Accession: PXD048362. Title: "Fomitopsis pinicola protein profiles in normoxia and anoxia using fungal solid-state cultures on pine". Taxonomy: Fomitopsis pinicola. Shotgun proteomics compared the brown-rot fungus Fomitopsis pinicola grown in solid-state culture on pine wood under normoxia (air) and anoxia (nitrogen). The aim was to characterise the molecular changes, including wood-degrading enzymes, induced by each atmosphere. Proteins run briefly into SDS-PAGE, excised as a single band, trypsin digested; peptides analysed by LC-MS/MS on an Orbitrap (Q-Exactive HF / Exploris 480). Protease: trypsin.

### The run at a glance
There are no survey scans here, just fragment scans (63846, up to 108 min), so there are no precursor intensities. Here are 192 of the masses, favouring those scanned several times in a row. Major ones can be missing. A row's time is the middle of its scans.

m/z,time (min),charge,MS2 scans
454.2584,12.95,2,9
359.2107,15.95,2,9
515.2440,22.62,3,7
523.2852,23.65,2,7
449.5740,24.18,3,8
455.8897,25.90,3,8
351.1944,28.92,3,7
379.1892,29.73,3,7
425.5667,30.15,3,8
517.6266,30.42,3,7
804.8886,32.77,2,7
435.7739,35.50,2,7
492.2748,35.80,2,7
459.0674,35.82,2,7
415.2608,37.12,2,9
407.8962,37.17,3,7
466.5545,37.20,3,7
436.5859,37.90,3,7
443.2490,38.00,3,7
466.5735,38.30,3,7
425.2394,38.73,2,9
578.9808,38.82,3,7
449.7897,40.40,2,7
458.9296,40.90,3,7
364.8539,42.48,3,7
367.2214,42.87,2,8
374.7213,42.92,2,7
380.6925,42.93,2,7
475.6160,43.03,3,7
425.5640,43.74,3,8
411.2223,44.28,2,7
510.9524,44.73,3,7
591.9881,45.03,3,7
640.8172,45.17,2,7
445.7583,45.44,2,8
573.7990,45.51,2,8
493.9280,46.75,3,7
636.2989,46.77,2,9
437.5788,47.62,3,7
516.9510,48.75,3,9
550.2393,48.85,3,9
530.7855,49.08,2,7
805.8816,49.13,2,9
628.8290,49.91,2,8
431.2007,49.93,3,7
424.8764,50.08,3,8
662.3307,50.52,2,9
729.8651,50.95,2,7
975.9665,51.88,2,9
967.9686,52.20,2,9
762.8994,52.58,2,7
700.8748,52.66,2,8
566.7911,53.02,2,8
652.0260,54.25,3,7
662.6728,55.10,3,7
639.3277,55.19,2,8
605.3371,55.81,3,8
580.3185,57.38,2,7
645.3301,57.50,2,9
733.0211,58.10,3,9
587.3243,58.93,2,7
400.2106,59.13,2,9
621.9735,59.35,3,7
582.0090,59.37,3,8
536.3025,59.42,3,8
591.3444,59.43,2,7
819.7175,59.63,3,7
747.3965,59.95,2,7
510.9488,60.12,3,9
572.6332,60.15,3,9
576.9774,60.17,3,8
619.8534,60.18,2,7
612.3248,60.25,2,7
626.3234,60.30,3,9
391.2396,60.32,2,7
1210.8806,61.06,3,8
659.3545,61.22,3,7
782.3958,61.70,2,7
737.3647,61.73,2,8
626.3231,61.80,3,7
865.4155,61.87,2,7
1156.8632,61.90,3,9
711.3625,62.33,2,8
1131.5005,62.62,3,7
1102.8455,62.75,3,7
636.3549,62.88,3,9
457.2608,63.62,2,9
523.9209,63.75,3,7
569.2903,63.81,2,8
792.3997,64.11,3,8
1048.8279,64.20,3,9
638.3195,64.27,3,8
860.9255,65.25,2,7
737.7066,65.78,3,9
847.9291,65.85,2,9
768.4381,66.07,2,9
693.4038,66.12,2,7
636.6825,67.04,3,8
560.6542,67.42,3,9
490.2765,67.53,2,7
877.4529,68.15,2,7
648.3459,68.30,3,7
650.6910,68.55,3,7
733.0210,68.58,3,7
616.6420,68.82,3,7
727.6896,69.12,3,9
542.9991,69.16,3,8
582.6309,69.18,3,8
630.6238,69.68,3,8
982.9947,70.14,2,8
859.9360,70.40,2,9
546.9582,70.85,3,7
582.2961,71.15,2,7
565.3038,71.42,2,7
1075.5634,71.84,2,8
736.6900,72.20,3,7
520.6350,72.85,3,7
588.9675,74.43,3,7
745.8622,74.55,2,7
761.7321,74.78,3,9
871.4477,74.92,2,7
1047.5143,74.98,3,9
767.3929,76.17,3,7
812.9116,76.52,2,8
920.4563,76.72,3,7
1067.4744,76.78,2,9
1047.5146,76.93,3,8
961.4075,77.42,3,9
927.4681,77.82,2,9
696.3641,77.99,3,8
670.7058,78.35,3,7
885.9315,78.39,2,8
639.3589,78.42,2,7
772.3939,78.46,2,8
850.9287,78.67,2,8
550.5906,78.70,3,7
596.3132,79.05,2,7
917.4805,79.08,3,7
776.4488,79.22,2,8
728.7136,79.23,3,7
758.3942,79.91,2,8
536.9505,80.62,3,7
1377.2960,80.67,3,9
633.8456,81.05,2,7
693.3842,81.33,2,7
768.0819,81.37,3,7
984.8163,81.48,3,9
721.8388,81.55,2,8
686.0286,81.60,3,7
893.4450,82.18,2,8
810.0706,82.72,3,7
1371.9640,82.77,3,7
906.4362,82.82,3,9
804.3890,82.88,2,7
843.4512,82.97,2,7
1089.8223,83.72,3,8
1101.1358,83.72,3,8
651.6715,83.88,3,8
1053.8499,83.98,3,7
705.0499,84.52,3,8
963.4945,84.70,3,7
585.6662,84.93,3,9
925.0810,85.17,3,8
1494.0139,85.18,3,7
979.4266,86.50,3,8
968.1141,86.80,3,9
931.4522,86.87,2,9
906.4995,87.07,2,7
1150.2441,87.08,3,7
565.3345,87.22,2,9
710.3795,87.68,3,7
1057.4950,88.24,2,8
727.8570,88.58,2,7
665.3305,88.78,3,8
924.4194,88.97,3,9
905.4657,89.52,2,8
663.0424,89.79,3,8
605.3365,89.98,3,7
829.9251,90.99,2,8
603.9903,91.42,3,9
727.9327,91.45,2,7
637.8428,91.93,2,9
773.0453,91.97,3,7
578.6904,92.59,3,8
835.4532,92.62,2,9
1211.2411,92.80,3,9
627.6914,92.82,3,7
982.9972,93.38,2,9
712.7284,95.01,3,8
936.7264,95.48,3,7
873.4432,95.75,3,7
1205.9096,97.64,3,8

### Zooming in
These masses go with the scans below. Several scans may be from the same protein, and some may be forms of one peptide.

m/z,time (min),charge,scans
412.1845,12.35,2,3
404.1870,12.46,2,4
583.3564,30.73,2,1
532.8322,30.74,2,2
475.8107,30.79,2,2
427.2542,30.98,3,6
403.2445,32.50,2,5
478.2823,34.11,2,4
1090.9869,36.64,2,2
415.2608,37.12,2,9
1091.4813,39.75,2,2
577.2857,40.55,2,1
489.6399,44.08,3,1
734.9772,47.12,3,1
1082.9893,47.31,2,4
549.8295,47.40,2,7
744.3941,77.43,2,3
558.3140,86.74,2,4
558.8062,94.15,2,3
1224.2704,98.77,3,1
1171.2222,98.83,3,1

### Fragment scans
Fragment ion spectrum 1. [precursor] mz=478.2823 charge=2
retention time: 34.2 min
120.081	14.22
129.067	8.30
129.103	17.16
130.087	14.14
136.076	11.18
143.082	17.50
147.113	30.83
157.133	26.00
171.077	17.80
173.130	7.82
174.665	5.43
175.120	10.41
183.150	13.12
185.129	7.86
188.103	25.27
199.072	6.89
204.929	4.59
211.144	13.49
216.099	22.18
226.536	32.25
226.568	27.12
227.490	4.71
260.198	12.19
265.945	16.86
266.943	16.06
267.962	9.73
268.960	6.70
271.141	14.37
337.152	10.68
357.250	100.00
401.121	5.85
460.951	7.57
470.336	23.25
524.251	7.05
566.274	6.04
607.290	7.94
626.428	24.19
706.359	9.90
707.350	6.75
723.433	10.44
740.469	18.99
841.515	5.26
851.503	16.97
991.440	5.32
Matched peaks:
129.103	y1-H2O
130.087	y1-NH3
147.113	y1
183.150	internal LP-CO
188.103	a2
199.072	b2-NH3
211.144	internal LP
216.099	b2
260.198	y2
271.141	internal NGV
357.250	y3
470.336	y4
626.428	y6
740.469	y7
841.515	y8
Leading candidate: NTNGVLPLK (99%)

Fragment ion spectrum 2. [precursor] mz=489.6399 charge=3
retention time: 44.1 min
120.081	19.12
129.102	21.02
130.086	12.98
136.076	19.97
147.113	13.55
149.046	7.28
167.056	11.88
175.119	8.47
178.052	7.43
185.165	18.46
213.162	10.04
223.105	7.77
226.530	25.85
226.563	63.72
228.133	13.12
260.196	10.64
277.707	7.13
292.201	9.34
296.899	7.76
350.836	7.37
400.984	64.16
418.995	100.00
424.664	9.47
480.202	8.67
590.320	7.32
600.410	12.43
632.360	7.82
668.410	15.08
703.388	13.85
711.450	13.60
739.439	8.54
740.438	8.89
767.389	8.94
Matched peaks:
129.102	y1-H2O
130.086	y1-NH3
147.113	y1
185.165	a2
213.162	b2
260.196	y2
600.410	y6
668.410	b6
711.450	y7-NH3
739.439	b7
Leading candidate: IVREIGAQGAVLLK (90%)

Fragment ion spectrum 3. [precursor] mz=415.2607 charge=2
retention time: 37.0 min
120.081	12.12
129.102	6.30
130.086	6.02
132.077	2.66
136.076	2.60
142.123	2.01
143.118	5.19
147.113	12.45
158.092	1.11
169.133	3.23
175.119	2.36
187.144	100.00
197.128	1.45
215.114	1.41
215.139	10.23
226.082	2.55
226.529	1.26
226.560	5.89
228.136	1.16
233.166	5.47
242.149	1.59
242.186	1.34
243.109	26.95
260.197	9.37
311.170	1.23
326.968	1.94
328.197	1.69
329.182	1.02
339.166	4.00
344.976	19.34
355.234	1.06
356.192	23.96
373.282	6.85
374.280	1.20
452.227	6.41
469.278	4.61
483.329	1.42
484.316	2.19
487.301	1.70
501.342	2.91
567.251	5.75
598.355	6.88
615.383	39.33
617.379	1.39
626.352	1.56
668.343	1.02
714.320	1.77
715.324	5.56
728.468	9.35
Matched peaks:
129.102	y1-H2O
130.086	y1-NH3
147.113	y1
187.144	a2
197.128	b2-H2O
215.114	internal NQ-CO
215.139	b2
228.136	internal LN
242.149	internal QL
242.186	y2-H2O
243.109	internal NQ
260.197	y2
311.170	b3-H2O
329.182	b3
355.234	internal QLL
356.192	internal LNQ
373.282	y3
469.278	internal LNQL
483.329	y4-H2O
484.316	y4-NH3
501.342	y4
598.355	y5-NH3
615.383	y5
728.468	y6
Leading candidate: TLNQLLK (98%)

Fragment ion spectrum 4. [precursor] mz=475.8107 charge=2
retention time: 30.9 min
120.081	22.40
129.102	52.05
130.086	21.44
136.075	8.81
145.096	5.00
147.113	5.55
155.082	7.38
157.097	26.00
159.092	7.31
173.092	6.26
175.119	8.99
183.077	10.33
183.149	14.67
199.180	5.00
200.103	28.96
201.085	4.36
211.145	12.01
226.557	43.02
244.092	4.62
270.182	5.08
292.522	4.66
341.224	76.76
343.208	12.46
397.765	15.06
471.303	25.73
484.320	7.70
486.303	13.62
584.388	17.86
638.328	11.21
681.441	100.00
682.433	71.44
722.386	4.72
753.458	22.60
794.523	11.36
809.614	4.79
Matched peaks:
129.102	a2
157.097	b2
175.119	y1
183.149	internal LP-CO
211.145	internal LP
270.182	b3
341.224	y6++
343.208	y3
397.765	y7++
471.303	y4
584.388	y5
681.441	y6
794.523	y7
Leading candidate: GVLPLKAPR (99%)

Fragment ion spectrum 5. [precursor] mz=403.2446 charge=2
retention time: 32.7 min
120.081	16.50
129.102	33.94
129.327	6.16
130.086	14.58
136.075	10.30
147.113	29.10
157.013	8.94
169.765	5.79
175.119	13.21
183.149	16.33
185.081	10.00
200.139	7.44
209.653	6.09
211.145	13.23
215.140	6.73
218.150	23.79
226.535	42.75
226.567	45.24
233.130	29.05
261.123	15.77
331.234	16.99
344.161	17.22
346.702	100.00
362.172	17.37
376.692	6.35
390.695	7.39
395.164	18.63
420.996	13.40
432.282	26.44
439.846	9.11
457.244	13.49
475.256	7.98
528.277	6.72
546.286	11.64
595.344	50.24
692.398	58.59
Matched peaks:
129.102	y1-H2O
130.086	y1-NH3
136.075	imm Y
147.113	y1
183.149	a2
200.139	y2-H2O
211.145	b2
215.140	internal TI
218.150	y2
233.130	internal PY-CO
261.123	internal PY
331.234	y3
344.161	internal PYT-H2O
346.702	y6++
362.172	internal PYT
432.282	y4
457.244	b4-H2O
475.256	b4
595.344	y5
692.398	y6
Leading candidate: LPYTIAK (99%)

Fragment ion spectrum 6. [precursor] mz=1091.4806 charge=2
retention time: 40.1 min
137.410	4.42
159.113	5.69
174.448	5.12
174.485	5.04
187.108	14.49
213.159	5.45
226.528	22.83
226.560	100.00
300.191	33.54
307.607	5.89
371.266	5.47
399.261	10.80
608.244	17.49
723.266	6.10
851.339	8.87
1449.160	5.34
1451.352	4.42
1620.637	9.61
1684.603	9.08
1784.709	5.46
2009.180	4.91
Matched peaks:
159.113	a2
187.108	b2
300.191	b3
371.266	a4
399.261	b4
608.244	y5
723.266	y6
851.339	y8
1684.603	y17
Leading candidate: SVLVVGSDAGNNAM(ox)GAN(deam)GC(cam)TDR (90%)

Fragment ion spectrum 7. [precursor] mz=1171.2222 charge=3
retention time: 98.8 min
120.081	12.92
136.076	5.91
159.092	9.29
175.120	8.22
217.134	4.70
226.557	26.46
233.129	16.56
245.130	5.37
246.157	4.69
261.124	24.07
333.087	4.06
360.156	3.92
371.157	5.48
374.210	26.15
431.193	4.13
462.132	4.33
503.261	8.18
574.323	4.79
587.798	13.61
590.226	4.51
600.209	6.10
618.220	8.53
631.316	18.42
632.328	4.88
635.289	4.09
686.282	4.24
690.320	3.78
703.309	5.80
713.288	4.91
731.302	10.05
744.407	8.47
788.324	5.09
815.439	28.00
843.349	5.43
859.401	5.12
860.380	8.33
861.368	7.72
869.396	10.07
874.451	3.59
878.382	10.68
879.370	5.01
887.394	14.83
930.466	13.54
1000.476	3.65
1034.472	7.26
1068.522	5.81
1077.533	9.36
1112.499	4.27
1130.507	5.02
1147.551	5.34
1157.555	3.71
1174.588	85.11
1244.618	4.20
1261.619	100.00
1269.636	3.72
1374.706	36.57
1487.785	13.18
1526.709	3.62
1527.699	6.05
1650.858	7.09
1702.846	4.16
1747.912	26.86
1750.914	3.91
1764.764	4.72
Matched peaks:
120.081	imm F
136.076	imm Y
159.092	imm W
175.120	y1
217.134	internal FP-CO
233.129	internal PY-CO
245.130	internal FP
246.157	y2
261.124	internal PY
333.087	b3
360.156	internal PFD
374.210	y3
431.193	internal PFDA
462.132	b4
503.261	y4
574.323	internal PYLIS
587.798	y10++
590.226	a6
600.209	b6-H2O
618.220	b6
631.316	y5
703.309	a7
713.288	b7-H2O
731.302	b7
744.407	y6
788.324	b8
815.439	y7
859.401	a9
869.396	b9-H2O
874.451	y15++
887.394	b9
930.466	y8
1077.533	y9
1112.499	b11-H2O
1130.507	b11
1157.555	y10-NH3
1174.588	y10
1261.619	y11
1374.706	y12
1487.785	y13
1650.858	y14
1747.912	y15
1764.764	b18
Leading candidate: GC(cam)DEGVLGVGWGSGTANFPYLISPFDALQEQAR (99%)

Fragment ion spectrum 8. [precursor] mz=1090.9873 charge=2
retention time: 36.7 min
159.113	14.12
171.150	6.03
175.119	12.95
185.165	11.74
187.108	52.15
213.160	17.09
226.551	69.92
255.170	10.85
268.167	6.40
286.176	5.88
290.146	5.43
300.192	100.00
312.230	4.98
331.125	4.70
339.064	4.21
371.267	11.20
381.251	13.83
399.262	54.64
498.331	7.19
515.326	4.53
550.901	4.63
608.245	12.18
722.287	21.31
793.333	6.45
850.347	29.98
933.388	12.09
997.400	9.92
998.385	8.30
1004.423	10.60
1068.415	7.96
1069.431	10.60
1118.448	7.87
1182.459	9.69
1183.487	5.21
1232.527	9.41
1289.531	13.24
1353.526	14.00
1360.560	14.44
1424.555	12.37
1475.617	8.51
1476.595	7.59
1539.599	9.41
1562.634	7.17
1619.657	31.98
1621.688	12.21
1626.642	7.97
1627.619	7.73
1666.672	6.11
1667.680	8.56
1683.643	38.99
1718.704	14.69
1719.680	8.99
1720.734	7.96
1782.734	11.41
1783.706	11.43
Compared with scan 6, this peptide measures about 0.99 Da lighter. Shared peaks include scan 6's b2, b3, b4 and y5. Shifted by that mass: that scan's y6 to 722.287, y8 to 850.347, y17 to 1683.643.
Matched peaks:
159.113	a2
175.119	y1
185.165	internal VL-CO
187.108	b2
213.160	internal VL
290.146	y2
300.192	b3
312.230	internal VLV
331.125	internal GSDA
371.267	a4
381.251	b4-H2O
399.262	b4
498.331	b5
608.245	y5
722.287	y6
793.333	y7
850.347	y8
933.388	y9-CH4SO
997.400	y9
1004.423	y10-CH4SO
1068.415	y10
1182.459	y11
1289.531	y13-CH4SO
1353.526	y13
1360.560	y14-CH4SO
1424.555	y14
1539.599	y15
1562.634	y16-CH4SO
1619.657	y17-CH4SO
1626.642	y16
1683.643	y17
1718.704	y18-CH4SO
1782.734	y18
Leading candidate: SVLVVGSDAGNNAM(ox)GANGC(cam)TDR (99%)

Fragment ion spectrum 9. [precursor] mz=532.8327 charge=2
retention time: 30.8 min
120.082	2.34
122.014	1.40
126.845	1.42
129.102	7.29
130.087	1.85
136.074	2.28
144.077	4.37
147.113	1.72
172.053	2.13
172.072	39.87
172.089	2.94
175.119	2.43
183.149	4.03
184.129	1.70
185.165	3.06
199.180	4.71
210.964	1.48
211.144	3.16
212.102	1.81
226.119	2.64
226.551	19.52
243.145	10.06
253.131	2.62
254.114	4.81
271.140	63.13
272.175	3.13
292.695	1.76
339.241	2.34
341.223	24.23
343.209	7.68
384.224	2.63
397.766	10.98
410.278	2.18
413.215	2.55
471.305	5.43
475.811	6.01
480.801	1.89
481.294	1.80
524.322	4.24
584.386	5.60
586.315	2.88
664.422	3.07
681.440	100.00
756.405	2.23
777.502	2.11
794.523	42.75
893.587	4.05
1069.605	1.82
Relative to scan 4, this peptide measures about 114.04 Da heavier. The peaks in common include scan 4's y1, y3, y4, y5, y6, y6++, y7 and y7++. Shifted by that mass: that scan's b2 to 271.140 (b3 here), b3 to 384.224 (b4 here).
Matched peaks:
144.077	a2
172.072	b2
175.119	y1
183.149	internal LP-CO
211.144	internal LP
243.145	a3
253.131	b3-H2O
254.114	b3-NH3
271.140	b3
272.175	y2
292.695	y5++
339.241	internal PLK
341.223	y6++
343.209	y3
384.224	b4
397.766	y7++
410.278	internal PLKA
471.305	y4
475.811	y9++
524.322	parent-NH3++
584.386	y5
681.440	y6
777.502	y7-NH3
794.523	y7
893.587	y8
Leading candidate: NGVLPLKAPR (99%)

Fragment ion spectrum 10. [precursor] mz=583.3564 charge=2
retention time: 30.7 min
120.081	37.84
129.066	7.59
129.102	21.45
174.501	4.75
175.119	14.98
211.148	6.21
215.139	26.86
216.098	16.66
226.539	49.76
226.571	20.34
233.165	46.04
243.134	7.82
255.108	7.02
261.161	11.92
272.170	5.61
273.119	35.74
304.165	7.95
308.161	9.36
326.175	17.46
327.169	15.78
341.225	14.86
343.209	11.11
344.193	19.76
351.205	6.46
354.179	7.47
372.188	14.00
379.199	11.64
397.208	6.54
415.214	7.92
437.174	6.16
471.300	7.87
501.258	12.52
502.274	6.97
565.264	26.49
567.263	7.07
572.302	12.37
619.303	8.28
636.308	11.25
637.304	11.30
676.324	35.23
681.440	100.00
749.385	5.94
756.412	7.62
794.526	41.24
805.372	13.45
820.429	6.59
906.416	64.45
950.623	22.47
Against scan 9, this peptide measures about 101.05 Da heavier. Shared peaks include that scan's y1, y2, y3, y4, y6, y6++ and y7. Shifted by that mass: that scan's b2 to 273.119 (b3 here), b3 to 372.188 (b4 here).
Matched peaks:
175.119	y1
216.098	b2
255.108	b3-H2O
272.170	y2
273.119	b3
341.225	y6++
343.209	y3
344.193	a4
354.179	b4-H2O
372.188	b4
471.300	y4
681.440	y6
794.526	y7
950.623	y9
Leading candidate: TNGVLPLKAPR (99%)

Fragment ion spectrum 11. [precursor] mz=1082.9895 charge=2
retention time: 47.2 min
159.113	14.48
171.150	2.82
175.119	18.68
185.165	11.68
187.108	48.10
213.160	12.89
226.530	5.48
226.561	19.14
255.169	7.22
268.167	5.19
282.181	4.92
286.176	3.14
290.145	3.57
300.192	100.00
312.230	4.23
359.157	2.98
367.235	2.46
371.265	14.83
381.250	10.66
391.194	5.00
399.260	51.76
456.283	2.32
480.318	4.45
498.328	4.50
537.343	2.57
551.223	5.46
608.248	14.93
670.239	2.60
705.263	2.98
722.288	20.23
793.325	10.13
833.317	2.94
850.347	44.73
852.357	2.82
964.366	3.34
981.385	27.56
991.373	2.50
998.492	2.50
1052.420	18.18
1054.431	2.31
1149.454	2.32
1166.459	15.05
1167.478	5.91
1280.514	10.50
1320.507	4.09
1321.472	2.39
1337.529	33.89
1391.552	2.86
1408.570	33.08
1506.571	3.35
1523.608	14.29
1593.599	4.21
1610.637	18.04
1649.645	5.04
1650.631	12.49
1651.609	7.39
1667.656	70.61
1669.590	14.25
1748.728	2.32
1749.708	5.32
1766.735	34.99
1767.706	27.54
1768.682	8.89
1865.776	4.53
Against scan 8, this peptide measures about 16.00 Da lighter. Recurring here: scan 8's b4, b5, y1, y2, y5, y6, y7 and y8. Shifted by that mass: that scan's y9 to 981.385, y10 to 1052.420, y11 to 1166.459, y13 to 1337.529, y14 to 1408.570.
Matched peaks:
159.113	a2
175.119	y1
185.165	internal VL-CO
187.108	b2
213.160	internal VL
282.181	b3-H2O
290.145	y2
300.192	b3
312.230	internal VLV
359.157	internal VGSD
371.265	a4
381.250	b4-H2O
391.194	y3
399.260	b4
480.318	b5-H2O
498.328	b5
537.343	b6-H2O
551.223	y4
608.248	y5
705.263	y6-NH3
722.288	y6
793.325	y7
833.317	y8-NH3
850.347	y8
964.366	y9-NH3
981.385	y9
1052.420	y10
1149.454	y11-NH3
1166.459	y11
1280.514	y12
1320.507	y13-NH3
1337.529	y13
1391.552	y14-NH3
1408.570	y14
1506.571	y15-NH3
1523.608	y15
1593.599	y16-NH3
1610.637	y16
1649.645	y17-H2O
1650.631	y17-NH3
1667.656	y17
1748.728	y18-H2O
1749.708	y18-NH3
1766.735	y18
1865.776	y19
Leading candidate: SVLVVGSDAGNNAMGANGC(cam)TDR (99%)

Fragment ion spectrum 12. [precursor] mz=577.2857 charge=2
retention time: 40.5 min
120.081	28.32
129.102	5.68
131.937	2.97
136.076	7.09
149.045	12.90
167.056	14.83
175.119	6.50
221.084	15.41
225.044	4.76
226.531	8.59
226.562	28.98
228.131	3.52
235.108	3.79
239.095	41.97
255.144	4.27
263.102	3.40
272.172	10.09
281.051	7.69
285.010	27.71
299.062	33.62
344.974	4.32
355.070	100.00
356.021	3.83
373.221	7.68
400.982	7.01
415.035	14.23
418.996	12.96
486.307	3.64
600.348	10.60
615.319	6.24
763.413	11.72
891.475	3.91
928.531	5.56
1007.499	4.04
Matched peaks:
120.081	imm F
136.076	imm Y
175.119	y1
235.108	a2
255.144	y2-NH3
263.102	b2
272.172	y2
373.221	y3
486.307	y4
600.348	y5
763.413	y6
891.475	y7
Leading candidate: FDQYNITPR (99%)

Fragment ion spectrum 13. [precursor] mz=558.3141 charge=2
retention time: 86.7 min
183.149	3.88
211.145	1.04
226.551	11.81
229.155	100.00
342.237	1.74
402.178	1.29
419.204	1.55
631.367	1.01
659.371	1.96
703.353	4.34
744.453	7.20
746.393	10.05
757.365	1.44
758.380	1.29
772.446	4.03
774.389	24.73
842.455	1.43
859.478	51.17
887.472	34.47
Matched peaks:
211.145	y2-H2O
229.155	y2
342.237	y3
402.178	b3-NH3
419.204	b3
703.353	b6
746.393	a7
757.365	b7-NH3
774.389	b7
859.478	a8
887.472	b8
Leading candidate: DFRLNGALPI (90%)

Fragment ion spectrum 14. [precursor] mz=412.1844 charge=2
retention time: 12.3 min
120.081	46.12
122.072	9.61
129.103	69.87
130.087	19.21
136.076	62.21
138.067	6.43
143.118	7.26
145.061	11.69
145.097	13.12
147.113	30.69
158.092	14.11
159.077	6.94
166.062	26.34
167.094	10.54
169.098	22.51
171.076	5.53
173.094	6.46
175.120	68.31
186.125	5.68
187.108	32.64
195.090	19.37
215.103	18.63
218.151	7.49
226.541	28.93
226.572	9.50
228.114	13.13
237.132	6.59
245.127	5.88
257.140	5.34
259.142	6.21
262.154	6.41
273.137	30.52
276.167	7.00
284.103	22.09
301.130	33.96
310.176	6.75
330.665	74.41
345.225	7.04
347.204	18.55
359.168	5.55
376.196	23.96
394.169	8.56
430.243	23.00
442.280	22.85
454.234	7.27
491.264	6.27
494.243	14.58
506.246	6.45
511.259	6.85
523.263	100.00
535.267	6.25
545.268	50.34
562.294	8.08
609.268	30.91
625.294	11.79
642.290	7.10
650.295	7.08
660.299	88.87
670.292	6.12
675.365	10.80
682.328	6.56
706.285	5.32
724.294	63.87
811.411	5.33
Matched peaks:
158.092	y1-NH3
175.120	y1
187.108	a2
215.103	b2
259.142	y2-NH3
276.167	y2
347.204	y3
430.243	y4-CH4SO
494.243	y4
545.268	y5-CH4SO
609.268	y5
660.299	y6-CH4SO
706.285	y6-H2O
724.294	y6
Leading candidate: VDDM(ox)ATR (99%)

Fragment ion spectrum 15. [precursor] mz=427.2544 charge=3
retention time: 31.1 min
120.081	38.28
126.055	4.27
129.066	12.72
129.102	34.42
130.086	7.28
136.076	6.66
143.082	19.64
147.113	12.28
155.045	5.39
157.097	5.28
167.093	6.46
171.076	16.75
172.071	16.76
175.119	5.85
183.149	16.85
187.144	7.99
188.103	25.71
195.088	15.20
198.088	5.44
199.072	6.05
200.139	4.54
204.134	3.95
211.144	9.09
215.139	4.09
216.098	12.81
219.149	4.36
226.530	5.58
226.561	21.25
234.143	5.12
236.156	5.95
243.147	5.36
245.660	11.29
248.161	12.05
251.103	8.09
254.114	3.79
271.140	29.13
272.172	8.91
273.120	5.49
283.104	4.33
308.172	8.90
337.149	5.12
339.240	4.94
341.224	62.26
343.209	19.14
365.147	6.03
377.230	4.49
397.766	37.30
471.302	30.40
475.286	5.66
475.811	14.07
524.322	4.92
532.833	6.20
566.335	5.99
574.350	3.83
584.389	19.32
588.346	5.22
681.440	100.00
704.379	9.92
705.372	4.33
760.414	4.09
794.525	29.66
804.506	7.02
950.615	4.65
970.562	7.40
Relative to scan 10, the neutral mass is about 114.04 Da heavier. The peaks in common include scan 10's y1, y2, y3, y4, y6, y6++, y7 and y9.
Matched peaks:
129.102	internal GV-CO
157.097	internal GV
172.071	internal NG
175.119	y1
183.149	internal LP-CO
188.103	a2
198.088	b2-H2O
199.072	b2-NH3
200.139	internal KA
211.144	internal LP
216.098	b2
236.156	y4++
271.140	internal NGV
272.172	y2
273.120	internal TNG
339.240	internal PLK
341.224	y6++
343.209	y3
397.766	y7++
471.302	y4
475.811	y9++
524.322	y10-NH3++
532.833	y10++
574.350	y11-H2O++
584.389	y5
681.440	y6
794.525	y7
950.615	y9
Leading candidate: NTNGVLPLKAPR (99%)

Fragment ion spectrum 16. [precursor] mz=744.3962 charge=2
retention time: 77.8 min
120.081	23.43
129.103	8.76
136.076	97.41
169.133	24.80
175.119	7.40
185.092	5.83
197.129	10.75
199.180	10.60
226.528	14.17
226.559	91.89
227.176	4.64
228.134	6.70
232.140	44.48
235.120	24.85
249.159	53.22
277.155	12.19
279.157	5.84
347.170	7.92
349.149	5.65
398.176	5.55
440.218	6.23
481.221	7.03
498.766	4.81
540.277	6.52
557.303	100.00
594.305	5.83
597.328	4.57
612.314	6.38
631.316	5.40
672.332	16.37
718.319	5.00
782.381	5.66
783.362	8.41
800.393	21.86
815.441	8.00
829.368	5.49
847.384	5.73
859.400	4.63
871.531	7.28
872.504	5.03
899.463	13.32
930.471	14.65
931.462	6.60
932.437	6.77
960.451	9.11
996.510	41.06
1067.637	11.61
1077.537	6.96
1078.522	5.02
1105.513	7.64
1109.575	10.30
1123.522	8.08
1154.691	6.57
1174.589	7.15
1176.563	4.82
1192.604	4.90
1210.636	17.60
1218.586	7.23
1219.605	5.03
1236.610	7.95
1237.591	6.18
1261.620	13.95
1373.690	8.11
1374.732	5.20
Against scan 7, the neutral mass is about 2023.87 Da lighter. Recurring here: scan 7's y1, y5, y7, y8, y9, y10 and y11.
Matched peaks:
120.081	imm F
175.119	y1
199.180	a2
227.176	b2
631.316	y5
815.441	y7
930.471	y8
1077.537	y9
1174.589	y10
1261.620	y11
Leading candidate: LISPFDALQEQAR (90%)

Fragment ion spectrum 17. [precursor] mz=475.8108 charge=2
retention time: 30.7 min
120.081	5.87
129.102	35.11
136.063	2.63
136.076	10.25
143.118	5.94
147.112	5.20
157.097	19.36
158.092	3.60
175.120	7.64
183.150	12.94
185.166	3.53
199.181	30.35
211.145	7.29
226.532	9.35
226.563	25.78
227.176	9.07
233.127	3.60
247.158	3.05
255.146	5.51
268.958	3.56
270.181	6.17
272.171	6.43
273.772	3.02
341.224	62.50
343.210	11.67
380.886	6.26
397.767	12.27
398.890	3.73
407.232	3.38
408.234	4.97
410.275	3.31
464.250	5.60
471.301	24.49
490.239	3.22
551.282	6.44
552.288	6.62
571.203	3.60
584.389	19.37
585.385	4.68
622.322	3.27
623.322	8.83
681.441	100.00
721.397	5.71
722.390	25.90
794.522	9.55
The same precursor as scan 4 and at about the same time. Recurring here: scan 4's y1, y3, y4, y5, y6, y6++, y7 and y7++.
Matched peaks:
129.102	a2
157.097	b2
158.092	y1-NH3
175.120	y1
183.150	internal LP-CO
211.145	internal LP
255.146	y2-NH3
270.181	b3
272.171	y2
341.224	y6++
343.210	y3
397.767	y7++
410.275	internal PLKA
471.301	y4
584.389	y5
681.441	y6
794.522	y7
Leading candidate: GVLPLKAPR (99%)

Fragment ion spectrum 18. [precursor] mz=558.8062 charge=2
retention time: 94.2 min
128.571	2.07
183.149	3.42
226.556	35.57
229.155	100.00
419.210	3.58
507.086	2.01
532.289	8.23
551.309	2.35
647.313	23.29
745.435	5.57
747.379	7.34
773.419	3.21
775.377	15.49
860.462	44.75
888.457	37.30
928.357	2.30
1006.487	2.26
Relative to scan 13, this peptide measures about 0.98 Da heavier. Recurring here: scan 13's b3 and y2. Shifted by that mass: scan 13's b7 to 775.377, b8 to 888.457.
Matched peaks:
229.155	y2
419.210	b3
532.289	b4
647.313	b5
747.379	a7
775.377	b7
860.462	a8
888.457	b8
Leading candidate: DFRLN(deam)GALPI (99%)

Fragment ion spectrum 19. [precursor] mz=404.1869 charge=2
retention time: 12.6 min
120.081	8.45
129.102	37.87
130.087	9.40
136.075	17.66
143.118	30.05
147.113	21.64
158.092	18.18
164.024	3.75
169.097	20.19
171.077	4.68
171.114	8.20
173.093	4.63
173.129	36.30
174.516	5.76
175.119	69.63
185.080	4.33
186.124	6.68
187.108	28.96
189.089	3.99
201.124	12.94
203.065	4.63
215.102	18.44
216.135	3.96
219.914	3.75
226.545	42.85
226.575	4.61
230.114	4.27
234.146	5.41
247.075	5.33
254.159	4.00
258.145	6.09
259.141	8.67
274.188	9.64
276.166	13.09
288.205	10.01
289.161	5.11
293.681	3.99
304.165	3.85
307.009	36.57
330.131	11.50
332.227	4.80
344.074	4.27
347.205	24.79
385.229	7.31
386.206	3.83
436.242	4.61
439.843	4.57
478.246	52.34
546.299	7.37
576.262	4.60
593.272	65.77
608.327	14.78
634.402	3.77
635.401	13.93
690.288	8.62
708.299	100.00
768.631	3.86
Against scan 14, the neutral mass is about 16.00 Da lighter. Recurring here: scan 14's b2, y1, y2 and y3. Shifted by that mass: scan 14's y4 to 478.246, y5 to 593.272, y6 to 708.299.
Matched peaks:
158.092	y1-NH3
173.093	internal AT
175.119	y1
187.108	a2
215.102	b2
247.075	internal DM
259.141	y2-NH3
276.166	y2
330.131	b3
347.205	y3
478.246	y4
593.272	y5
690.288	y6-H2O
708.299	y6
Leading candidate: VDDMATR (99%)

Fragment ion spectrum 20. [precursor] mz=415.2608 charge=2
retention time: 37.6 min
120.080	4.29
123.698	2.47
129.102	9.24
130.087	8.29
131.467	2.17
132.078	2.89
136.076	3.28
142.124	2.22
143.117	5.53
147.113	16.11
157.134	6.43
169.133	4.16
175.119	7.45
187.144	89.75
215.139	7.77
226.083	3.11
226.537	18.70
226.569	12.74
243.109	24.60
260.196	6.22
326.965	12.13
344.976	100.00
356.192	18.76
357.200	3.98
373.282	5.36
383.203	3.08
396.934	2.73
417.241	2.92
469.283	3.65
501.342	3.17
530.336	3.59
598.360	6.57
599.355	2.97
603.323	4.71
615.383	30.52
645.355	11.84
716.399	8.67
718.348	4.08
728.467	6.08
Same precursor as scan 3. The peaks in common include that scan's b2, y1, y2, y3, y4, y5 and y6.
Matched peaks:
129.102	y1-H2O
130.087	y1-NH3
147.113	y1
187.144	a2
215.139	b2
260.196	y2
356.192	internal LNQ
373.282	y3
501.342	y4
598.360	y5-NH3
615.383	y5
728.467	y6
Leading candidate: TLNQLLK (98%)

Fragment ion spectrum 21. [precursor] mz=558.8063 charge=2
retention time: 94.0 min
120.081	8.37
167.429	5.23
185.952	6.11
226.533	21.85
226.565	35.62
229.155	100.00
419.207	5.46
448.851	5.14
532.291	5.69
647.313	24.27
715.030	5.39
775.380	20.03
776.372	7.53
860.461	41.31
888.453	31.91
Same precursor as scan 18 and at about the same time. Shared peaks include that scan's b3, b4, b5, b7, b8 and y2.
Matched peaks:
120.081	imm F
229.155	y2
419.207	b3
532.291	b4
647.313	b5
775.380	b7
860.461	a8
888.453	b8
Leading candidate: DFRLN(deam)GALPI (98%)

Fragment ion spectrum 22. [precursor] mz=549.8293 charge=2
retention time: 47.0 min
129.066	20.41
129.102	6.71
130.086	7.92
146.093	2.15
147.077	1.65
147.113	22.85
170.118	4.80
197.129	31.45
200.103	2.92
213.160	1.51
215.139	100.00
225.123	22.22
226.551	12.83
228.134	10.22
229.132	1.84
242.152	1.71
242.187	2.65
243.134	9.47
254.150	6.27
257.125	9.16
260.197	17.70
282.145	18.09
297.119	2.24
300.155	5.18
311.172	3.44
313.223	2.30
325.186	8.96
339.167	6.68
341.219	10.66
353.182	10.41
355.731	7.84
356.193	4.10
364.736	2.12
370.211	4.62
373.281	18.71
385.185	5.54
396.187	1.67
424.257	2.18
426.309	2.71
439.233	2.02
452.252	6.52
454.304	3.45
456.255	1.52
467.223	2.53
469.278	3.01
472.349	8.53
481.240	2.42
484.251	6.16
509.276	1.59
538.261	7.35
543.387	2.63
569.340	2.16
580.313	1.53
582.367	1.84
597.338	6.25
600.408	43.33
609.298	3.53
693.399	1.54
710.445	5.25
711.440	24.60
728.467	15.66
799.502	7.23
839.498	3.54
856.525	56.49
Against scan 2, this peptide measures about 368.25 Da lighter. Shared peaks include that scan's y1, y2 and y6. Moved by the same mass: that scan's b6 to 300.155 (b3 here).
Matched peaks:
129.066	internal GA
129.102	y1-H2O
130.086	y1-NH3
147.113	y1
200.103	internal AQ
213.160	internal VL
215.139	a2
225.123	b2-H2O
228.134	internal GAV
242.187	y2-H2O
243.134	b2
257.125	internal GAQ
260.197	y2
282.145	b3-H2O
300.155	b3
341.219	internal GAVL
353.182	b4-H2O
356.193	internal QGAV
364.736	y7++
370.211	internal IGAQ
373.281	y3
472.349	y4
481.240	b5-H2O
538.261	b6-H2O
543.387	y5
600.408	y6
609.298	b7-H2O
711.440	y7-NH3
728.467	y7
799.502	y8
839.498	y9-NH3
856.525	y9
Leading candidate: EIGAQGAVLLK (99%)

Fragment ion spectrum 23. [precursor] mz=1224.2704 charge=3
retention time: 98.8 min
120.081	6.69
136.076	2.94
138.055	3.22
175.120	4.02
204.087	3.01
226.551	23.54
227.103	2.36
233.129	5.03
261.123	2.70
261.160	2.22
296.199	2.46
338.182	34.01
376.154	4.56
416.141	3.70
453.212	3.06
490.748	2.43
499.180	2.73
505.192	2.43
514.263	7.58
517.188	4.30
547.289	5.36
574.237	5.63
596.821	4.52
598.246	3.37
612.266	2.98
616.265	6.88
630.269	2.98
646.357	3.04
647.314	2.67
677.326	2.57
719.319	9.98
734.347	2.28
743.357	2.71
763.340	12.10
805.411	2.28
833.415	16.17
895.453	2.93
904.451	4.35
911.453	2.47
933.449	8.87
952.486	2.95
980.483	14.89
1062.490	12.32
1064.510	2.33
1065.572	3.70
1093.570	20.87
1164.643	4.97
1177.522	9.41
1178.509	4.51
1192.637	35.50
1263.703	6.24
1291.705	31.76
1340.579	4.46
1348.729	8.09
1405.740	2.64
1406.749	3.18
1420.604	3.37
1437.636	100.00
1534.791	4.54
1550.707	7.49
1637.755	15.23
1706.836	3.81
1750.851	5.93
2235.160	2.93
Matched peaks:
120.081	imm F
136.076	imm Y
175.120	y1
233.129	internal PY-CO
261.123	internal PY
261.160	internal FL
338.182	y2
453.212	y3
490.748	b8++
505.192	internal PYDE
514.263	b4
547.289	b9++
596.821	b10++
616.265	y4
646.357	b11++
677.326	b5
719.319	y11++
734.347	b6
763.340	y5
833.415	b7
895.453	b17-H2O++
904.451	b17++
933.449	y7
952.486	b18-NH3++
980.483	b8
1062.490	y8
1065.572	a9
1093.570	b9
1164.643	a10
1177.522	y9
1192.637	b10
1263.703	a11
1291.705	b11
1340.579	y10
1348.729	b12
1405.740	b13
1406.749	b13 isotope
1420.604	y11-NH3
1437.636	y11
1534.791	b14
1550.707	y12
1637.755	y13
1706.836	b16
1750.851	y14
Leading candidate: RLEDYGVFLVVGGEGDTLLSIPYDEGIFYDYR (99%)

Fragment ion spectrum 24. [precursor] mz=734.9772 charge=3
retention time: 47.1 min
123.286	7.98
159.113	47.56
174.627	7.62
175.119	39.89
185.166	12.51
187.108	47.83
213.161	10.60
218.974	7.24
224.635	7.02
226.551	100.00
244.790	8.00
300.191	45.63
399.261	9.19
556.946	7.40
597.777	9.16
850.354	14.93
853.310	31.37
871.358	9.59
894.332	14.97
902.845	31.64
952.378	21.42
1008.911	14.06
Matched peaks:
159.113	a2
175.119	y1
185.166	internal VL-CO
187.108	b2
213.161	internal VL
300.191	b3
399.261	b4
850.354	y8
853.310	y17++
894.332	y18-NH3++
902.845	y18++
952.378	y19++
1008.911	y20++
Leading candidate: SVLVVGSDAGNNAMGANGC(cam)TDR plus a calcium ion in place of two protons (+37.947 Da), site not determined (40%)

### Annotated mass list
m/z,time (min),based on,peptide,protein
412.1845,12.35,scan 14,VDDM(ox)ATR,beta-glucosidase (S8DS52)
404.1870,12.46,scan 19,VDDMATR,beta-glucosidase (S8DS52)
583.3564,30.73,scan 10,TNGVLPLKAPR,beta-glucosidase (S8DS52)
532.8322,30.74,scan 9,NGVLPLKAPR,beta-glucosidase (S8DS52)
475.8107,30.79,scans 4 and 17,GVLPLKAPR,beta-glucosidase (S8DS52)
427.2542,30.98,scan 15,NTNGVLPLKAPR,beta-glucosidase (S8DS52)
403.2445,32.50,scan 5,LPYTIAK,beta-glucosidase (S8DS52)
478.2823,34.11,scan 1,NTNGVLPLK,beta-glucosidase (S8DS52)
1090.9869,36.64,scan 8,SVLVVGSDAGNNAM(ox)GANGC(cam)TDR,beta-glucosidase (S8DS52)
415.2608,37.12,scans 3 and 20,TLNQLLK,beta-glucosidase (S8DS52)
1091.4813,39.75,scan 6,SVLVVGSDAGNNAM(ox)GAN(deam)GC(cam)TDR,beta-glucosidase (S8DS52)
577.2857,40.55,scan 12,FDQYNITPR,beta-glucosidase (S8DS52)
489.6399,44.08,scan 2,IVREIGAQGAVLLK,beta-glucosidase (S8DS52)
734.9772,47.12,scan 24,SVLVVGSDAGNNAMGANGC(cam)TDR + a calcium ion in place of two protons (+37.947 Da) (site open) (only a guess),"beta-glucosidase (S8DS52), if the peptide is right"
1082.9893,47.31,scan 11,SVLVVGSDAGNNAMGANGC(cam)TDR,beta-glucosidase (S8DS52)
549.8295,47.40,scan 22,EIGAQGAVLLK,beta-glucosidase (S8DS52)
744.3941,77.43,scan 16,LISPFDALQEQAR,beta-glucosidase (S8DS52)
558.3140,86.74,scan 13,DFRLNGALPI,beta-glucosidase (S8DS52)
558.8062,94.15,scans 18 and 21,DFRLN(deam)GALPI,beta-glucosidase (S8DS52)
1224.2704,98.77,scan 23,RLEDYGVFLVVGGEGDTLLSIPYDEGIFYDYR,beta-glucosidase (S8DS52)
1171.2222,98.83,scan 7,GC(cam)DEGVLGVGWGSGTANFPYLISPFDALQEQAR,beta-glucosidase (S8DS52)

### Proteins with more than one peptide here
- Scans 1, 2, 3, 4, 5, 6, 7, 8, 9, 10, 11, 12, 13, 14, 15, 16, 17, 18, 19, 20, 21, 22 and 23: 16 peptides of beta-glucosidase (FOMPIDRAFT_1131187, S8DS52, Fomitopsis schrenkii). These scans cover residues 443-449, 510-516, 558-638, 763-801, 803-811 and 957-966 of its 966 residues. Scan 24 may belong here too.